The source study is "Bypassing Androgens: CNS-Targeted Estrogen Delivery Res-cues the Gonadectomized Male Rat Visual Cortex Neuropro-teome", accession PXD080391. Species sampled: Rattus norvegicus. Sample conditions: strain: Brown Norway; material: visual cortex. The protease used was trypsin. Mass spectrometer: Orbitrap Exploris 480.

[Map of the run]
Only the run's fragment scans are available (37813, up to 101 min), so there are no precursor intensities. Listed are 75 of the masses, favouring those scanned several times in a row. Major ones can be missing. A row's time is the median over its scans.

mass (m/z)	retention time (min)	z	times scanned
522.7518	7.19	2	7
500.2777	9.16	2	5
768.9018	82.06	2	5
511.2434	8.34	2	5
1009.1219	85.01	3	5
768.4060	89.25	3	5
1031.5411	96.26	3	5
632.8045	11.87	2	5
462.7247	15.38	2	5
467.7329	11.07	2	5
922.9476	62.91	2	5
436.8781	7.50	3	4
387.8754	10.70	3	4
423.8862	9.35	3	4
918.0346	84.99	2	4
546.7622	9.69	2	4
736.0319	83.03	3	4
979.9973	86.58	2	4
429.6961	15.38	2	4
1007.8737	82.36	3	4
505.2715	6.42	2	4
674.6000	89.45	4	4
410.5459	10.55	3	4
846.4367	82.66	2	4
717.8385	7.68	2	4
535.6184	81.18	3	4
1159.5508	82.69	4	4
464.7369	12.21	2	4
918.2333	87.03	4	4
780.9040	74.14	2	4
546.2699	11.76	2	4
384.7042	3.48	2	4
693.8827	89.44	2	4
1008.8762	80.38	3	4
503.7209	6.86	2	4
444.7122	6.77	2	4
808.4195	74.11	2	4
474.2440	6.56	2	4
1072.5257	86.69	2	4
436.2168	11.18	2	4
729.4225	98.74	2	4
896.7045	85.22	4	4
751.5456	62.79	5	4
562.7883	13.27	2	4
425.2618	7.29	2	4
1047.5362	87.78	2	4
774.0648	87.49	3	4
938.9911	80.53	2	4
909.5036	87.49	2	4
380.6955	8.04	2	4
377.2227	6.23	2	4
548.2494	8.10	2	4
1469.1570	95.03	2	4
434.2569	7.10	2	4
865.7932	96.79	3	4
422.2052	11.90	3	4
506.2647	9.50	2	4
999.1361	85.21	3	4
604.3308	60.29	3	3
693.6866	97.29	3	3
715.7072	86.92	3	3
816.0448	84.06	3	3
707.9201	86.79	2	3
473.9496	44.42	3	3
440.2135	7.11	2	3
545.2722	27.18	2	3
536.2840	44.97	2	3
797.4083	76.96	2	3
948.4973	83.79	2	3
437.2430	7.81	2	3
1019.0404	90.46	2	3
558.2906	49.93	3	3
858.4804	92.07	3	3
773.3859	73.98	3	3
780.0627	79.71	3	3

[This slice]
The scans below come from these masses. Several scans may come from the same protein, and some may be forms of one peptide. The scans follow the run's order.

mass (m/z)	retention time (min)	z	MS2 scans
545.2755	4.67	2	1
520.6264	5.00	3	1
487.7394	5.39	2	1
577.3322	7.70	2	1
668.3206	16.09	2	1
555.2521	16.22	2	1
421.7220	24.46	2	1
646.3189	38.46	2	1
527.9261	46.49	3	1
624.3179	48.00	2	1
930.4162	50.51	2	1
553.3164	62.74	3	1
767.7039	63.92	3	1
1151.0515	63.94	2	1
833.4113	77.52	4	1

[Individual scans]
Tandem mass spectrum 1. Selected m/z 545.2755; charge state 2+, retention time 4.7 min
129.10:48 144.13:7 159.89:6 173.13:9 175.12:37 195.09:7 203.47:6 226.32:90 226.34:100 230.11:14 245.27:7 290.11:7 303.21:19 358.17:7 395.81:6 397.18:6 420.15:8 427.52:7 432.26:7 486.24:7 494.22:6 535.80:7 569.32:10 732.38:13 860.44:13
Top hit: TQQYHKER
Conf.: very high, 98%
Source protein: Paraspeckle component 1 (Pspc1, Q4KLH4)
Assignments:
y1 175.12
y3 432.26
y4 569.32
y5 732.38
y6 860.44
b2 230.11
b3 358.17
y7-NH3^2+ 486.24

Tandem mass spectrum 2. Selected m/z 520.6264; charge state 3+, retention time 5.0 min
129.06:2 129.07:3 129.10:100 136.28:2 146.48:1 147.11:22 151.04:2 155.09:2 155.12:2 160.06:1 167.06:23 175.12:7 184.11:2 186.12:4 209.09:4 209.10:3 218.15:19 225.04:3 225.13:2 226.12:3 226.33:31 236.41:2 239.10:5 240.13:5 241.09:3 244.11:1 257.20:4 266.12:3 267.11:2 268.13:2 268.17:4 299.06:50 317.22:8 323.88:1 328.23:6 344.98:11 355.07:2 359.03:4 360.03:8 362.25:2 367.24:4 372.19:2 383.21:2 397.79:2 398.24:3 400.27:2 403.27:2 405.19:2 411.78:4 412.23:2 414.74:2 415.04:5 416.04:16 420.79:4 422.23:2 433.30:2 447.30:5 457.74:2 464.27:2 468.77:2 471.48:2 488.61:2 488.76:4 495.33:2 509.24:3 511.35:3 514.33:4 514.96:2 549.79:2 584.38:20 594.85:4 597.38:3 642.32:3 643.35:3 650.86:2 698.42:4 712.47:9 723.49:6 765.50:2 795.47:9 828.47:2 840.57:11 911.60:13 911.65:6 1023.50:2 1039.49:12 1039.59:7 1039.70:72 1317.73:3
Top hit: NKEHQKPTGPPAKK
Conf.: high, 90%
Source protein: Allograft inflammatory factor 1 (Aif1, P55009)
Assignments:
y1 147.11
y6 597.38
y7 698.42
y8 795.47
y8^2+ 398.24
y11^2+ 594.85
y12 1317.73
b3 372.19
b4 509.24
b6^2+ 383.21
b12^2+ 643.35
y1-H2O 129.10
y2-H2O 257.20
y3-H2O 328.23
y12-NH3^2+ 650.86
b2-H2O 225.13
b2-NH3 226.12
precursor-NH3^3+ 514.96

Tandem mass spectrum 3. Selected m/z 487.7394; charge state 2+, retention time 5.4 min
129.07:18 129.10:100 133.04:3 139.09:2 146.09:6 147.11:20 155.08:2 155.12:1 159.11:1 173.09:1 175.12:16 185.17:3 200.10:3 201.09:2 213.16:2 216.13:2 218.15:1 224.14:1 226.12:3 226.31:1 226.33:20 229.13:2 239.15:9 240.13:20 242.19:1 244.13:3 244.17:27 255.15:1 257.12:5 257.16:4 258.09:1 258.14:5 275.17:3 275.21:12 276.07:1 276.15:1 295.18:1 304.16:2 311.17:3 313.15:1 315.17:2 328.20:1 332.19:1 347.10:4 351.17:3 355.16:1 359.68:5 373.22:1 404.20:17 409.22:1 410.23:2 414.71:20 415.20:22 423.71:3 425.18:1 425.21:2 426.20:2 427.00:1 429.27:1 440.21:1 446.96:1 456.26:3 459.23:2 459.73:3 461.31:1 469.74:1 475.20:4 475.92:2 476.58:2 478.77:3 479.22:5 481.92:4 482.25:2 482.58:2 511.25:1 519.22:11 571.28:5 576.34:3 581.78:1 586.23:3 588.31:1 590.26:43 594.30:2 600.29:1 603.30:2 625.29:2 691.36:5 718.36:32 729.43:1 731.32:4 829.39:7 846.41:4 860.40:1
Top hit: GAQKADC[Carbamidomethyl]PK
Conf.: very high, 99%
Source protein: Isoaspartyl peptidase/L-asparaginase (Asrgl1, Q8VI04)
Assignments:
y1 147.11
y2 244.17
y3 404.20
y4 519.22
y5 590.26
y6 718.36
y6^2+ 359.68
y7 846.41
y7^2+ 423.71
y8^2+ 459.23
b2 129.07
b3 257.12
b5 456.26
b6 571.28
b7 731.32
y1-H2O 129.10
y6-NH3^2+ 351.17
y7-NH3 829.39
y7-H2O^2+ 414.71
y7-NH3^2+ 415.20
a3 229.13
precursor-NH3^2+ 479.22
int. AQ 200.10
int. QK 257.16
int. C[Carbamidomethyl]P 258.09
int. DC[Carbamidomethyl] 276.07
int. KAD 315.17
int. AQK 328.20
int. ADC[Carbamidomethyl] 347.10
int. KADC[Carbamidomethyl] 475.20
imm(C(cam)) 133.04
y8^2+ M+1 459.73

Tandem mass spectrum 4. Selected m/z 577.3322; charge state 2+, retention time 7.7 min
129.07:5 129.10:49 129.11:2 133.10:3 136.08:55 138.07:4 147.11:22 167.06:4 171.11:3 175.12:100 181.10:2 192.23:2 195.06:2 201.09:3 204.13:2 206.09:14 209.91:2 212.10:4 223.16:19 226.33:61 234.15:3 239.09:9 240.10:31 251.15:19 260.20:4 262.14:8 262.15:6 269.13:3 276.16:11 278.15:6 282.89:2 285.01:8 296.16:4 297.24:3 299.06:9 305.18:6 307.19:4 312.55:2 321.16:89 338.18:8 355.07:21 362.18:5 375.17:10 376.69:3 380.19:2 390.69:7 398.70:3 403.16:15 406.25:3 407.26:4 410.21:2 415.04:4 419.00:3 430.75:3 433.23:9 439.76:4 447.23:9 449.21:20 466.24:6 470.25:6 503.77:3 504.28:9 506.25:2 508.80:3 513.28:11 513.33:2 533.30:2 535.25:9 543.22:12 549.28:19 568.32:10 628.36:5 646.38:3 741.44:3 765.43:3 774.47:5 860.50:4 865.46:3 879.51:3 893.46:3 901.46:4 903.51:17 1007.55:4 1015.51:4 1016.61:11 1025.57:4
Top hit: HLEKEKLEK
Conf.: very high, 99%
Source protein: Isoaspartyl peptidase/L-asparaginase (Asrgl1, Q8VI04)
Assignments:
y1 147.11
y2 276.16
y5 646.38
y6 774.47
y7 903.51
y8 1016.61
y8^2+ 508.80
b2 251.15
b3 380.19
b6 765.43
b7^2+ 439.76
b8 1007.55
b8^2+ 504.28
y1-H2O 129.10
y5-H2O 628.36
b3-H2O 362.18
b7-H2O 860.50
b7-H2O^2+ 430.75
a2 223.16
precursor-H2O^2+ 568.32

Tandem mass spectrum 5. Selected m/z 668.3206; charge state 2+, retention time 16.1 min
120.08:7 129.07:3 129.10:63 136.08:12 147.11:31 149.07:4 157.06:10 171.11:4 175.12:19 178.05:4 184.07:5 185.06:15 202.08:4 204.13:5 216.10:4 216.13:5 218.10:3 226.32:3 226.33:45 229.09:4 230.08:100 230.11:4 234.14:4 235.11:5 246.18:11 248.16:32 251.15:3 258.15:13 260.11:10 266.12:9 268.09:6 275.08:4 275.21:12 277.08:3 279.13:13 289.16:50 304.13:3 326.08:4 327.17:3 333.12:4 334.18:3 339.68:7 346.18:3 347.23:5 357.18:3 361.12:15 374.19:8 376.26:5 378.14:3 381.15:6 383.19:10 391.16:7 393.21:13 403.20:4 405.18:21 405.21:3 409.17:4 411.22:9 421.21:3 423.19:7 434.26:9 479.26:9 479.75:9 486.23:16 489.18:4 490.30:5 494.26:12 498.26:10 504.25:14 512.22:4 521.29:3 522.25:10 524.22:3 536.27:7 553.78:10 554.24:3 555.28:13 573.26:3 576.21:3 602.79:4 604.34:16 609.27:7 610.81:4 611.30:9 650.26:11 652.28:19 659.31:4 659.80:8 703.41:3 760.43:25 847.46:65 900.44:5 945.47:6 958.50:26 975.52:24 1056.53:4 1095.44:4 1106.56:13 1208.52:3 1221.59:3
Top hit: no confident match

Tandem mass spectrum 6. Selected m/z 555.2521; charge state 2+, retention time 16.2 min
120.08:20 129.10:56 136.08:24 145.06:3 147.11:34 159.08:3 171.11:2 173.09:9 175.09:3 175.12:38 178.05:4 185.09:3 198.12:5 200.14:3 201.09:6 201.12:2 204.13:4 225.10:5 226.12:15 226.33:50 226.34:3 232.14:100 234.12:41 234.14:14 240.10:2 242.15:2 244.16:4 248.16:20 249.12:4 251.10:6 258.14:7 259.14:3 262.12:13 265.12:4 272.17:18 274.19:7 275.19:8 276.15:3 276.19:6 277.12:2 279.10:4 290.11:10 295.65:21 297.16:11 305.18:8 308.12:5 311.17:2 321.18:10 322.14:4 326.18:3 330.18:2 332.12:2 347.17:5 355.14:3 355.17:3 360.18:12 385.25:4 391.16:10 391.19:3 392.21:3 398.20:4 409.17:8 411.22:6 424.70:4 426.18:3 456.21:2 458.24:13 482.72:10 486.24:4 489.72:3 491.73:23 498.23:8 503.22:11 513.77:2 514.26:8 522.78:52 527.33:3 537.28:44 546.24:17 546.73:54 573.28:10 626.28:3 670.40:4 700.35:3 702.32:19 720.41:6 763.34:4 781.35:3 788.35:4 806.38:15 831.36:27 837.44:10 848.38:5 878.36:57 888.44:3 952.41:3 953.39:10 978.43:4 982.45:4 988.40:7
Top hit: NFEESRDGR
Conf.: very high, 99%
Source protein: DnaJ homolog subfamily C member 8 (Dnajc8, Q642C0)
Assignments:
y1 175.12
y2 232.14
y3 347.17
y5^2+ 295.65
y6^2+ 360.18
y7^2+ 424.70
y8^2+ 498.23
b2 262.12
b3 391.16
b6 763.34
b7 878.36
y4-NH3 486.24
y5-NH3 573.28
y6-NH3 702.32
y7-NH3 831.36
y8-NH3 978.43
y8-NH3^2+ 489.72
a2 234.12
precursor-H2O^2+ 546.24
precursor-NH3^2+ 546.73
int. FE-CO 249.12
int. FE 277.12
imm(F) 120.08

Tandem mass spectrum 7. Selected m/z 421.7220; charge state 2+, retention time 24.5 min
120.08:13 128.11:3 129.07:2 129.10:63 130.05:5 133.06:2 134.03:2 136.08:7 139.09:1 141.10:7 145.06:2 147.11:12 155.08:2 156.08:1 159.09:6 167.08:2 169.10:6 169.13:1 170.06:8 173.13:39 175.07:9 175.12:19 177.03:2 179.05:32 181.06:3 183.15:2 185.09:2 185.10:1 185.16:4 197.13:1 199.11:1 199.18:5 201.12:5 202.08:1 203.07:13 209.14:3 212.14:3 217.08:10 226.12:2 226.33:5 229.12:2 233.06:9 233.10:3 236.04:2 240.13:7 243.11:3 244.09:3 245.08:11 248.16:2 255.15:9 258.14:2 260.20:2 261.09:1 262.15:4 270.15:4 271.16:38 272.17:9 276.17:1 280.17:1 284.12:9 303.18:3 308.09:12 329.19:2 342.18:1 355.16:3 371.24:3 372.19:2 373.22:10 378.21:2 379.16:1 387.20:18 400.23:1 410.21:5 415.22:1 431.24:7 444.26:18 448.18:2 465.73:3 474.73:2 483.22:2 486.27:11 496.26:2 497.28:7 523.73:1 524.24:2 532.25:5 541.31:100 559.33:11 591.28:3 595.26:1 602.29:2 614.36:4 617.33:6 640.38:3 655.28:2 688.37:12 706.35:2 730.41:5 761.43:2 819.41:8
Top hit: DSVPATPR
Conf.: very high, 99%
Source protein: Isoaspartyl peptidase/L-asparaginase (Asrgl1, Q8VI04)
Assignments:
y1 175.12
y2 272.17
y3 373.22
y4 444.26
y5 541.31
y5^2+ 271.16
y6 640.38
b2 203.07
y2-NH3 255.15
y5-H2O^2+ 262.15
b3-H2O 284.12
a2 175.07
int. PAT 270.15
Probable co-eluting peptide: SLDEMEKQQR (3+, m/z 421.87): b2 201.12, y2 303.18, y3 431.24, y4 559.33, y5 688.37, y6 819.41

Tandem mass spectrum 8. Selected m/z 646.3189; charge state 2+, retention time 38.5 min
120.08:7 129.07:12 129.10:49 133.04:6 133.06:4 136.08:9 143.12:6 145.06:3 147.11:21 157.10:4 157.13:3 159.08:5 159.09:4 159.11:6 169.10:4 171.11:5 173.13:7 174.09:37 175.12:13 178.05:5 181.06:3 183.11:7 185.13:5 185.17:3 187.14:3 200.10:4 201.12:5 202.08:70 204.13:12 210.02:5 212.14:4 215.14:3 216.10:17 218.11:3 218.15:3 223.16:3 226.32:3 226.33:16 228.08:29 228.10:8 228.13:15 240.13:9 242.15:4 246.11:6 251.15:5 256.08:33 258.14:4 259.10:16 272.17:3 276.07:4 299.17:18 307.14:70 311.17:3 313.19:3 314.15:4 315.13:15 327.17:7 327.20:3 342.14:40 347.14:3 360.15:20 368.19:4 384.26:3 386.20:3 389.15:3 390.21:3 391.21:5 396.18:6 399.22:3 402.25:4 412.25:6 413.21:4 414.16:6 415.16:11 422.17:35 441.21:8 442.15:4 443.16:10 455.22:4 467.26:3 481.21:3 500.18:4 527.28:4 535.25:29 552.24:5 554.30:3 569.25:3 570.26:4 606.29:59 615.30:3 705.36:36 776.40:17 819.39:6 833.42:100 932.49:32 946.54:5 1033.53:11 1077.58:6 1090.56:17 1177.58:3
Top hit: NSGTVGAVALDC[Carbamidomethyl]K
Conf.: very high, 99%
Source protein: Isoaspartyl peptidase/L-asparaginase (Asrgl1, Q8VI04)
Assignments:
y1 147.11
y2 307.14
y3 422.17
y4 535.25
y5 606.29
y6 705.36
y7 776.40
y8 833.42
y9 932.49
y10 1033.53
y11 1090.56
y12 1177.58
b2 202.08
b3 259.10
b4 360.15
y1-H2O 129.10
b4-H2O 342.14
b5-H2O 441.21
a2 174.09
int. GA 129.07
int. AV-CO 143.12
int. SG 145.06
int. VG 157.10
int. AL-CO 157.13
int. GT 159.08
int. AV 171.11
int. TV-CO 173.13
int. TV-H2O 183.11
int. AL 185.13
int. TV 201.12
int. SGT-H2O 228.10
int. VGA 228.13
int. GTV-H2O 240.13
int. AVA 242.15
int. SGT 246.11
int. GTV 258.14
int. DC[Carbamidomethyl] 276.07
int. GAVA 299.17
int. VGAV 327.20
int. LDC[Carbamidomethyl] 389.15
int. VALD 399.22
imm(C(cam)) 133.04

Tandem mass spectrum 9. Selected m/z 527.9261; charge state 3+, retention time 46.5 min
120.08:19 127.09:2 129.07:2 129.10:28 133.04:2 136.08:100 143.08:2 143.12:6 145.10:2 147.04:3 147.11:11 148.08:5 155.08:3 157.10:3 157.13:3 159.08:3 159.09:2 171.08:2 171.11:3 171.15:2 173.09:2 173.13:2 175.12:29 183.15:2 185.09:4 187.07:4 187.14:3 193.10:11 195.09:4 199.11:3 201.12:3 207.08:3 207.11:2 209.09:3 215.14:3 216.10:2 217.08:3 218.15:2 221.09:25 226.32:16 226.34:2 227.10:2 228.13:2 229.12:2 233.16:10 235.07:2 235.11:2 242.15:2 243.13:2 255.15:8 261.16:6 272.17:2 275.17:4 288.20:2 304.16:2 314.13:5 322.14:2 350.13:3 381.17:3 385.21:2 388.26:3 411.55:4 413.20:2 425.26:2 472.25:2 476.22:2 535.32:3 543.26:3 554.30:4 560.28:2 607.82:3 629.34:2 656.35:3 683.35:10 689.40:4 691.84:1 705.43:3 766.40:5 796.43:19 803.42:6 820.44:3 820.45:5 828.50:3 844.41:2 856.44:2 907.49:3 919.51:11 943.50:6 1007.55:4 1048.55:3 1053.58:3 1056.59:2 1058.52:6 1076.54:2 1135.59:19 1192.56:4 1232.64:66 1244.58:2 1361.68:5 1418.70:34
Top hit: YGEPSEVFINRDR
Conf.: very high, 99%
Source protein: Paraspeckle component 1 (Pspc1, Q4KLH4)
Assignments:
y1 175.12
y6 820.44
y7 919.51
y8 1048.55
y9 1135.59
y10 1232.64
y10^3+ 411.55
y11 1361.68
y12 1418.70
b2 221.09
b3 350.13
y4-NH3 543.26
y5-NH3 656.35
y6-NH3 803.42
y10-H2O^2+ 607.82
a2 193.10
a3 322.14
int. PS-CO 157.10
int. GE-CO 159.08
int. PS 185.09
int. GE 187.07
int. EP-CO 199.11
int. EV-CO 201.12
int. EP-H2O 209.09
int. SE 217.08
int. EP 227.10
int. IN 228.13
int. EV 229.12
int. EPS 314.13
int. PSEV 413.20
imm(F) 120.08
imm(Y) 136.08
Probable co-eluting peptide: LFLEEHIR (2+, m/z 528.80): b2 261.16, y2 288.20, y3 425.26, y4 554.30, y5 683.35, y6 796.43, y7 943.50

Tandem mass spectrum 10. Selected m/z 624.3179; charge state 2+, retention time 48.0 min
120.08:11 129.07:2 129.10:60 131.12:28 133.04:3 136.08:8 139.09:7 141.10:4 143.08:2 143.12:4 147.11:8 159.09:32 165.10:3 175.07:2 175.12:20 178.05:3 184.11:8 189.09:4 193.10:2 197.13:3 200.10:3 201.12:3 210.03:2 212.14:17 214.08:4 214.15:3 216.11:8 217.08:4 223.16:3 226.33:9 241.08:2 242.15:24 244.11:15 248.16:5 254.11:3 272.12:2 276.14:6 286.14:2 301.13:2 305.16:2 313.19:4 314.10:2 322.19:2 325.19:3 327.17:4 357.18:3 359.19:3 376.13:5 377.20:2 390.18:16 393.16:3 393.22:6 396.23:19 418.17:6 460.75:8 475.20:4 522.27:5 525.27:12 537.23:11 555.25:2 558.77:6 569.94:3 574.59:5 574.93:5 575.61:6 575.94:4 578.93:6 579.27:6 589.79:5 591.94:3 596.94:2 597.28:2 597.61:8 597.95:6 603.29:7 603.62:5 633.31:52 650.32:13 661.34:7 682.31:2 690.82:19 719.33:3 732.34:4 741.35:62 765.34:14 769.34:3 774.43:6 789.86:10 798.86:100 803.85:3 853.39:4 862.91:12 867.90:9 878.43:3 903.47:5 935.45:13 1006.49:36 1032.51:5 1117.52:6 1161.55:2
Top hit: LQAGIDLC[Carbamidomethyl]ETK
Conf.: very high, 99%
Source protein: Isoaspartyl peptidase/L-asparaginase (Asrgl1, Q8VI04)
Assignments:
y1 147.11
y2 248.16
y3 377.20
y4 537.23
y5 650.32
y6 765.34
y7 878.43
y8 935.45
y9 1006.49
b2 242.15
b3 313.19
y1-H2O 129.10
y3-H2O 359.19
y10-NH3 1117.52
y10-H2O^2+ 558.77
a2 214.15
imm(C(cam)) 133.04

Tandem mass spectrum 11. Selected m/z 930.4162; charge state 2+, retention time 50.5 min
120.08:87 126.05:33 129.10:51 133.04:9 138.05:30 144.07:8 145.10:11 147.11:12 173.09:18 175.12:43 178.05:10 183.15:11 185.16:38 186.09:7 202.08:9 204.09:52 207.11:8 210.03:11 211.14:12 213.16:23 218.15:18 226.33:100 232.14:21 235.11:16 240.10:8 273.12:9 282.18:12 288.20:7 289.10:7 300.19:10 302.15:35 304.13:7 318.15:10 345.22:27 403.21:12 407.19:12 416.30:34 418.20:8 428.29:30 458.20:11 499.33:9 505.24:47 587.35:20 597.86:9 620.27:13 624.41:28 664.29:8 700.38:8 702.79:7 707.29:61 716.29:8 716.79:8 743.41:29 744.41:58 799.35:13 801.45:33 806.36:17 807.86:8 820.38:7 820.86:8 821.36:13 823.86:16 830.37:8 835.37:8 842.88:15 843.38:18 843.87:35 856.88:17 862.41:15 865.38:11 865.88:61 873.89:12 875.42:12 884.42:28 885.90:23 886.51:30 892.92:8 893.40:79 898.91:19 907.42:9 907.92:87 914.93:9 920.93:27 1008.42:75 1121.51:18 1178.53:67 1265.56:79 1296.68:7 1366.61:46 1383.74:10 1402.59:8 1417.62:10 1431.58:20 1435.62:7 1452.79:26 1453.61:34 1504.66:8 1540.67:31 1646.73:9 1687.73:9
Top hit: ATFSSTSGLDSVSDSGEGR
Conf.: very high, 99%
Source protein: LIM domain 7 (Lmo7, A0ABK0LP56)
Assignments:
y1 175.12
y2 232.14
y4 418.20
y5 505.24
y6 620.27
y7 707.29
y8 806.36
y9 893.40
y10 1008.42
y11 1121.51
y12 1178.53
y13 1265.56
y14 1366.61
y16 1540.67
y17 1687.73
b2 173.09
b4 407.19
y15-H2O 1435.62
y17-H2O^2+ 835.37
y18-H2O^2+ 885.90
b3-H2O 302.15
b7-H2O 664.29
a2 145.10
imm(F) 120.08

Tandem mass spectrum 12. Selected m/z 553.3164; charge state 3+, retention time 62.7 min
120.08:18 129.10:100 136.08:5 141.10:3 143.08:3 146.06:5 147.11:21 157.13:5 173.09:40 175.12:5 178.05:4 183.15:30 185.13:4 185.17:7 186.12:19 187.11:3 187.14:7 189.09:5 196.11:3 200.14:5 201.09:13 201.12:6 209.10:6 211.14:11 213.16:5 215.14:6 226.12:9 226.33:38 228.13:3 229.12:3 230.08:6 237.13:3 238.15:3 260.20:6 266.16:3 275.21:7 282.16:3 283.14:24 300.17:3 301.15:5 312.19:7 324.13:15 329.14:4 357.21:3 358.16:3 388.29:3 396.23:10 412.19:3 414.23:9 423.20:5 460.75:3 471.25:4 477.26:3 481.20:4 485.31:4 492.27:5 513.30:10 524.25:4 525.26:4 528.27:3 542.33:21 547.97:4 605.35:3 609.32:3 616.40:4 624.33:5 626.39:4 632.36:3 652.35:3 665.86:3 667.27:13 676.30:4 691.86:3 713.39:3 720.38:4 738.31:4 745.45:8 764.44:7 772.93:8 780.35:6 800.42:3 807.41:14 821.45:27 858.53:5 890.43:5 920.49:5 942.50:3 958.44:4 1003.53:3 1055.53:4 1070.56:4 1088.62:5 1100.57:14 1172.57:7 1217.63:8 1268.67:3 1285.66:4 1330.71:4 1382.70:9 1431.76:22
Top hit: IKNDVTELEDLIKK
Conf.: high, 90%
Source protein: Swi5-dependent recombination DNA repair protein 1 homolog (Sfr1, Q6TXG9)
Assignments:
y1 147.11
y2 275.21
y3 388.29
y5 616.40
y6 745.45
y7 858.53
y9 1088.62
y13^2+ 772.93
b4 471.25
b7 800.42
y1-H2O 129.10

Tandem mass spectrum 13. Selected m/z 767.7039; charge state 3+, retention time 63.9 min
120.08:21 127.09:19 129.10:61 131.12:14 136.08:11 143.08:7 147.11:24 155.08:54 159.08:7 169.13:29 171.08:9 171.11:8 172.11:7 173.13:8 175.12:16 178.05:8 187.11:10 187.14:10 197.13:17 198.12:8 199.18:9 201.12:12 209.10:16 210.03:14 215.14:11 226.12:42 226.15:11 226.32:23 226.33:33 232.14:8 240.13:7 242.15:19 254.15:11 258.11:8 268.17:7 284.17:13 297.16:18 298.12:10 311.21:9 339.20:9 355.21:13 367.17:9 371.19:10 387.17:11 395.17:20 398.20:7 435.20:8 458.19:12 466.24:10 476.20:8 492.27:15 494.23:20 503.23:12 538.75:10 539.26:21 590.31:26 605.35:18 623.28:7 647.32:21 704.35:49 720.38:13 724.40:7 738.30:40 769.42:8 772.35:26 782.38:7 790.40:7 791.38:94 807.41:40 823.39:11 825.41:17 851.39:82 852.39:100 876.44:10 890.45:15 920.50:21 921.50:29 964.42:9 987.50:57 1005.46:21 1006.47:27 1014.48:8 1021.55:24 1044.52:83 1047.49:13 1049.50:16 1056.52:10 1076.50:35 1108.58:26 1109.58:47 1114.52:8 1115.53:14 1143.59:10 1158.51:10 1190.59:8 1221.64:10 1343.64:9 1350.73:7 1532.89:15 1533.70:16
Top hit: TGSETPQAPMSAVGPVSGGPGGFGR
Conf.: very high, 99%
Source protein: Paraspeckle component 1 (Pspc1, Q4KLH4)
Assignments:
y1 175.12
y2 232.14
y6 590.31
y7 647.32
y8 704.35
y9 791.38
y10 890.45
y11 987.50
y12 1044.52
y13 1143.59
b2 159.08
b5 476.20
b8 772.35
b12 1158.51
b5-H2O 458.19
b9-H2O 851.39
int. VGP 254.15
int. PQA 297.16
int. APMS 387.17
int. TPQA 398.20
imm(F) 120.08
Probable co-eluting peptide: AADHVEDLPGALSTLSDLHAHK (3+, m/z 766.39): b2 143.08, y1 147.11, b3 258.11, y2 284.17, y3 355.21, b4 395.17, y4 492.27, b5 494.23, y5 605.35, b6 623.28, y6 720.38, b7 738.30, y7 807.41, y8 920.50, b10 1005.46, y9 1021.55, b11 1076.50, y10 1108.58

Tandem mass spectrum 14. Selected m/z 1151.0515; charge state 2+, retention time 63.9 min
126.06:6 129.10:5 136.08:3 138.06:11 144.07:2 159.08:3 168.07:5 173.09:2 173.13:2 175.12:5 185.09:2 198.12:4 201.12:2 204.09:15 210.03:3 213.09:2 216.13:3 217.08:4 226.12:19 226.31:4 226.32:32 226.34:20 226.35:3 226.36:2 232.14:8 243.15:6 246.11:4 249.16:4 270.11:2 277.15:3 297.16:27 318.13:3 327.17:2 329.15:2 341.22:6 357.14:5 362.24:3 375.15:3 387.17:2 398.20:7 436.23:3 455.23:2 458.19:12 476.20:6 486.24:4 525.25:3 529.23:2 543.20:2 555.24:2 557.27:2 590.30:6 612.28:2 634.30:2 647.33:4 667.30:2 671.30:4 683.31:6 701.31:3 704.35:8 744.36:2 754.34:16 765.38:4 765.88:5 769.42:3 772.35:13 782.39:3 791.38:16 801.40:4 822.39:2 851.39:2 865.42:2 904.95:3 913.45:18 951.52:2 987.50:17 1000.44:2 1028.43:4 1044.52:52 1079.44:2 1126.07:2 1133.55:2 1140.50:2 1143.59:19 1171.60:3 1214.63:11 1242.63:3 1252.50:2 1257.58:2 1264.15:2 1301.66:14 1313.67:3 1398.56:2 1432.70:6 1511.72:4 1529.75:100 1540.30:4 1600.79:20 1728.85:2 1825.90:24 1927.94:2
Same neutral mass as scan 13, in a different charge state and at about the same time. Recurring here: scan 13's y2, y6, y7, y8, y9, y11, y12 and y13.
Top hit: TGSETPQAPMSAVGPVSGGPGGFGR
Conf.: very high, 99%
Source protein: Paraspeckle component 1 (Pspc1, Q4KLH4)
Assignments:
y1 175.12
y2 232.14
y4 436.23
y6 590.30
y7 647.33
y8 704.35
y9 791.38
y11 987.50
y12 1044.52
y13 1143.59
y14 1214.63
y15 1301.66
y16 1432.70
y17 1529.75
y17^2+ 765.38
y18 1600.79
y19 1728.85
y20 1825.90
y20^2+ 913.45
b2 159.08
b3 246.11
b4 375.15
b5 476.20
b7 701.31
b8 772.35
b10 1000.44
b13 1257.58
y20-NH3^2+ 904.95
b4-H2O 357.14
b5-H2O 458.19
b6-H2O 555.24
b7-H2O 683.31
b8-H2O 754.34
b9-H2O 851.39
b12-H2O 1140.50
a8 744.36
int. PQ-CO 198.12
int. SE 217.08
int. PQ 226.12
int. PQA 297.16
int. SET 318.13
int. TPQ 327.17
int. APMS 387.17
int. TPQA 398.20
int. PMSAV 486.24
int. PQAPM 525.25
int. PQAPMS 612.28
y17^2+ M+1 765.88

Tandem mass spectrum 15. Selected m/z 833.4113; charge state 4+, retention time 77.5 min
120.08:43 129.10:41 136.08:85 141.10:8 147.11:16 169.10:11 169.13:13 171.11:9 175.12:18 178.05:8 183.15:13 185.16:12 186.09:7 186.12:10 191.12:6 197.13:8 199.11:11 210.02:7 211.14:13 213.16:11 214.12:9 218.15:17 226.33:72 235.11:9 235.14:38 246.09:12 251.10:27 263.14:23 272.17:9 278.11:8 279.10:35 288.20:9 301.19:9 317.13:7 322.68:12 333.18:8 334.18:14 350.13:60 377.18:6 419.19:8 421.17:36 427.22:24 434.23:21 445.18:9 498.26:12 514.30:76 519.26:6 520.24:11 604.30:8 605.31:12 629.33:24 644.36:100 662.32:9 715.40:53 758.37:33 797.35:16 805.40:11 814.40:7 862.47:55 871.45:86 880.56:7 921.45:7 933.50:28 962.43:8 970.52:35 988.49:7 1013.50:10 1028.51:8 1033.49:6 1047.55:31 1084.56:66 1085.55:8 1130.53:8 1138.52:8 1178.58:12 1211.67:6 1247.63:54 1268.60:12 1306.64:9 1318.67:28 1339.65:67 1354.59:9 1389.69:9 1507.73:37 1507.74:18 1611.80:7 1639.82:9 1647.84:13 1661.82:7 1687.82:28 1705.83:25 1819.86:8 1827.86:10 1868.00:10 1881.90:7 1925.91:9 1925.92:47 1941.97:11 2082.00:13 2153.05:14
Top hit: VYAADPYHHTLAPAPTYGVGAMNAFAPLTDAK
Conf.: very high, 99%
Source protein: RNA binding protein fox-1 homolog 1 (Rbfox1, A0A8I5ZK82)
Assignments:
y1 147.11
y2 218.15
y3 333.18
y4 434.23
y6 644.36
y6^2+ 322.68
y7 715.40
y8 862.47
y9 933.50
y10 1047.55
y11 1178.58
y13 1306.64
y24^3+ 805.40
b2 263.14
b3 334.18
b5 520.24
b11 1268.60
b12 1339.65
b14 1507.73
b16 1705.83
b18 1925.92
b20 2082.00
b21 2153.05
y1-H2O 129.10
b16-H2O 1687.82
a2 235.14
int. AP-CO 141.10
int. AP 169.10
int. PT-CO 171.11
int. PL-CO 183.15
int. NA 186.09
int. PT 199.11
int. PL 211.14
int. GVG 214.12
int. YA 235.11
int. MN 246.09
int. AMN 317.13
int. YGVG 377.18
int. PTYG 419.19
int. PLTD 427.22
int. PLTDA 498.26
imm(F) 120.08
imm(Y) 136.08
Probable co-eluting peptide: DYAAYNVLEDPELR (2+, m/z 834.40): y1 175.12, b2 279.10, y2 288.20, b3 350.13, b4 421.17, y4 514.30, y5 629.33, y6 758.37, b7 797.35, y7 871.45, y8 970.52, y9 1084.56, y10 1247.63, y11 1318.67

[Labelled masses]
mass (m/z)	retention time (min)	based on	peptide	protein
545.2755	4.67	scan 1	TQQYHKER	Pspc1
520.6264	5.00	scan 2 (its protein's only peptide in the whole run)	NKEHQKPTGPPAKK	Aif1 (rests on one peptide)
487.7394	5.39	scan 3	GAQKADC[Carbamidomethyl]PK	Asrgl1
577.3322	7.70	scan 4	HLEKEKLEK	Asrgl1
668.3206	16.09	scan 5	not assigned	-
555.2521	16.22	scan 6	NFEESRDGR	Dnajc8
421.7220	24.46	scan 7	DSVPATPR	Asrgl1
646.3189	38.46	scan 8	NSGTVGAVALDC[Carbamidomethyl]K	Asrgl1
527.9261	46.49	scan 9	YGEPSEVFINRDR	Pspc1
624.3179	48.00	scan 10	LQAGIDLC[Carbamidomethyl]ETK	Asrgl1
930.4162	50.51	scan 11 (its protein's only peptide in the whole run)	ATFSSTSGLDSVSDSGEGR	Lmo7 (rests on one peptide)
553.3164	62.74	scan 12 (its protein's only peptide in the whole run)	IKNDVTELEDLIKK	Sfr1 (rests on one peptide)
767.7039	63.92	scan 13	TGSETPQAPMSAVGPVSGGPGGFGR	Pspc1
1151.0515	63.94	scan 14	TGSETPQAPMSAVGPVSGGPGGFGR	Pspc1
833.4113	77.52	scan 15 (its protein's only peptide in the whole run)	VYAADPYHHTLAPAPTYGVGAMNAFAPLTDAK	Rbfox1 (rests on one peptide)

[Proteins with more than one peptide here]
- Scans 1, 9, 13 and 14: 3 peptides of Paraspeckle component 1 (Pspc1, Q4KLH4). These scans cover residues 104-116, 251-258 and 482-506 of its 522 residues.
- Scans 3, 4, 7, 8 and 10: 5 peptides of Isoaspartyl peptidase/L-asparaginase (Asrgl1, Q8VI04). These scans cover residues 12-19, 170-200 and 316-326 of its 333 residues.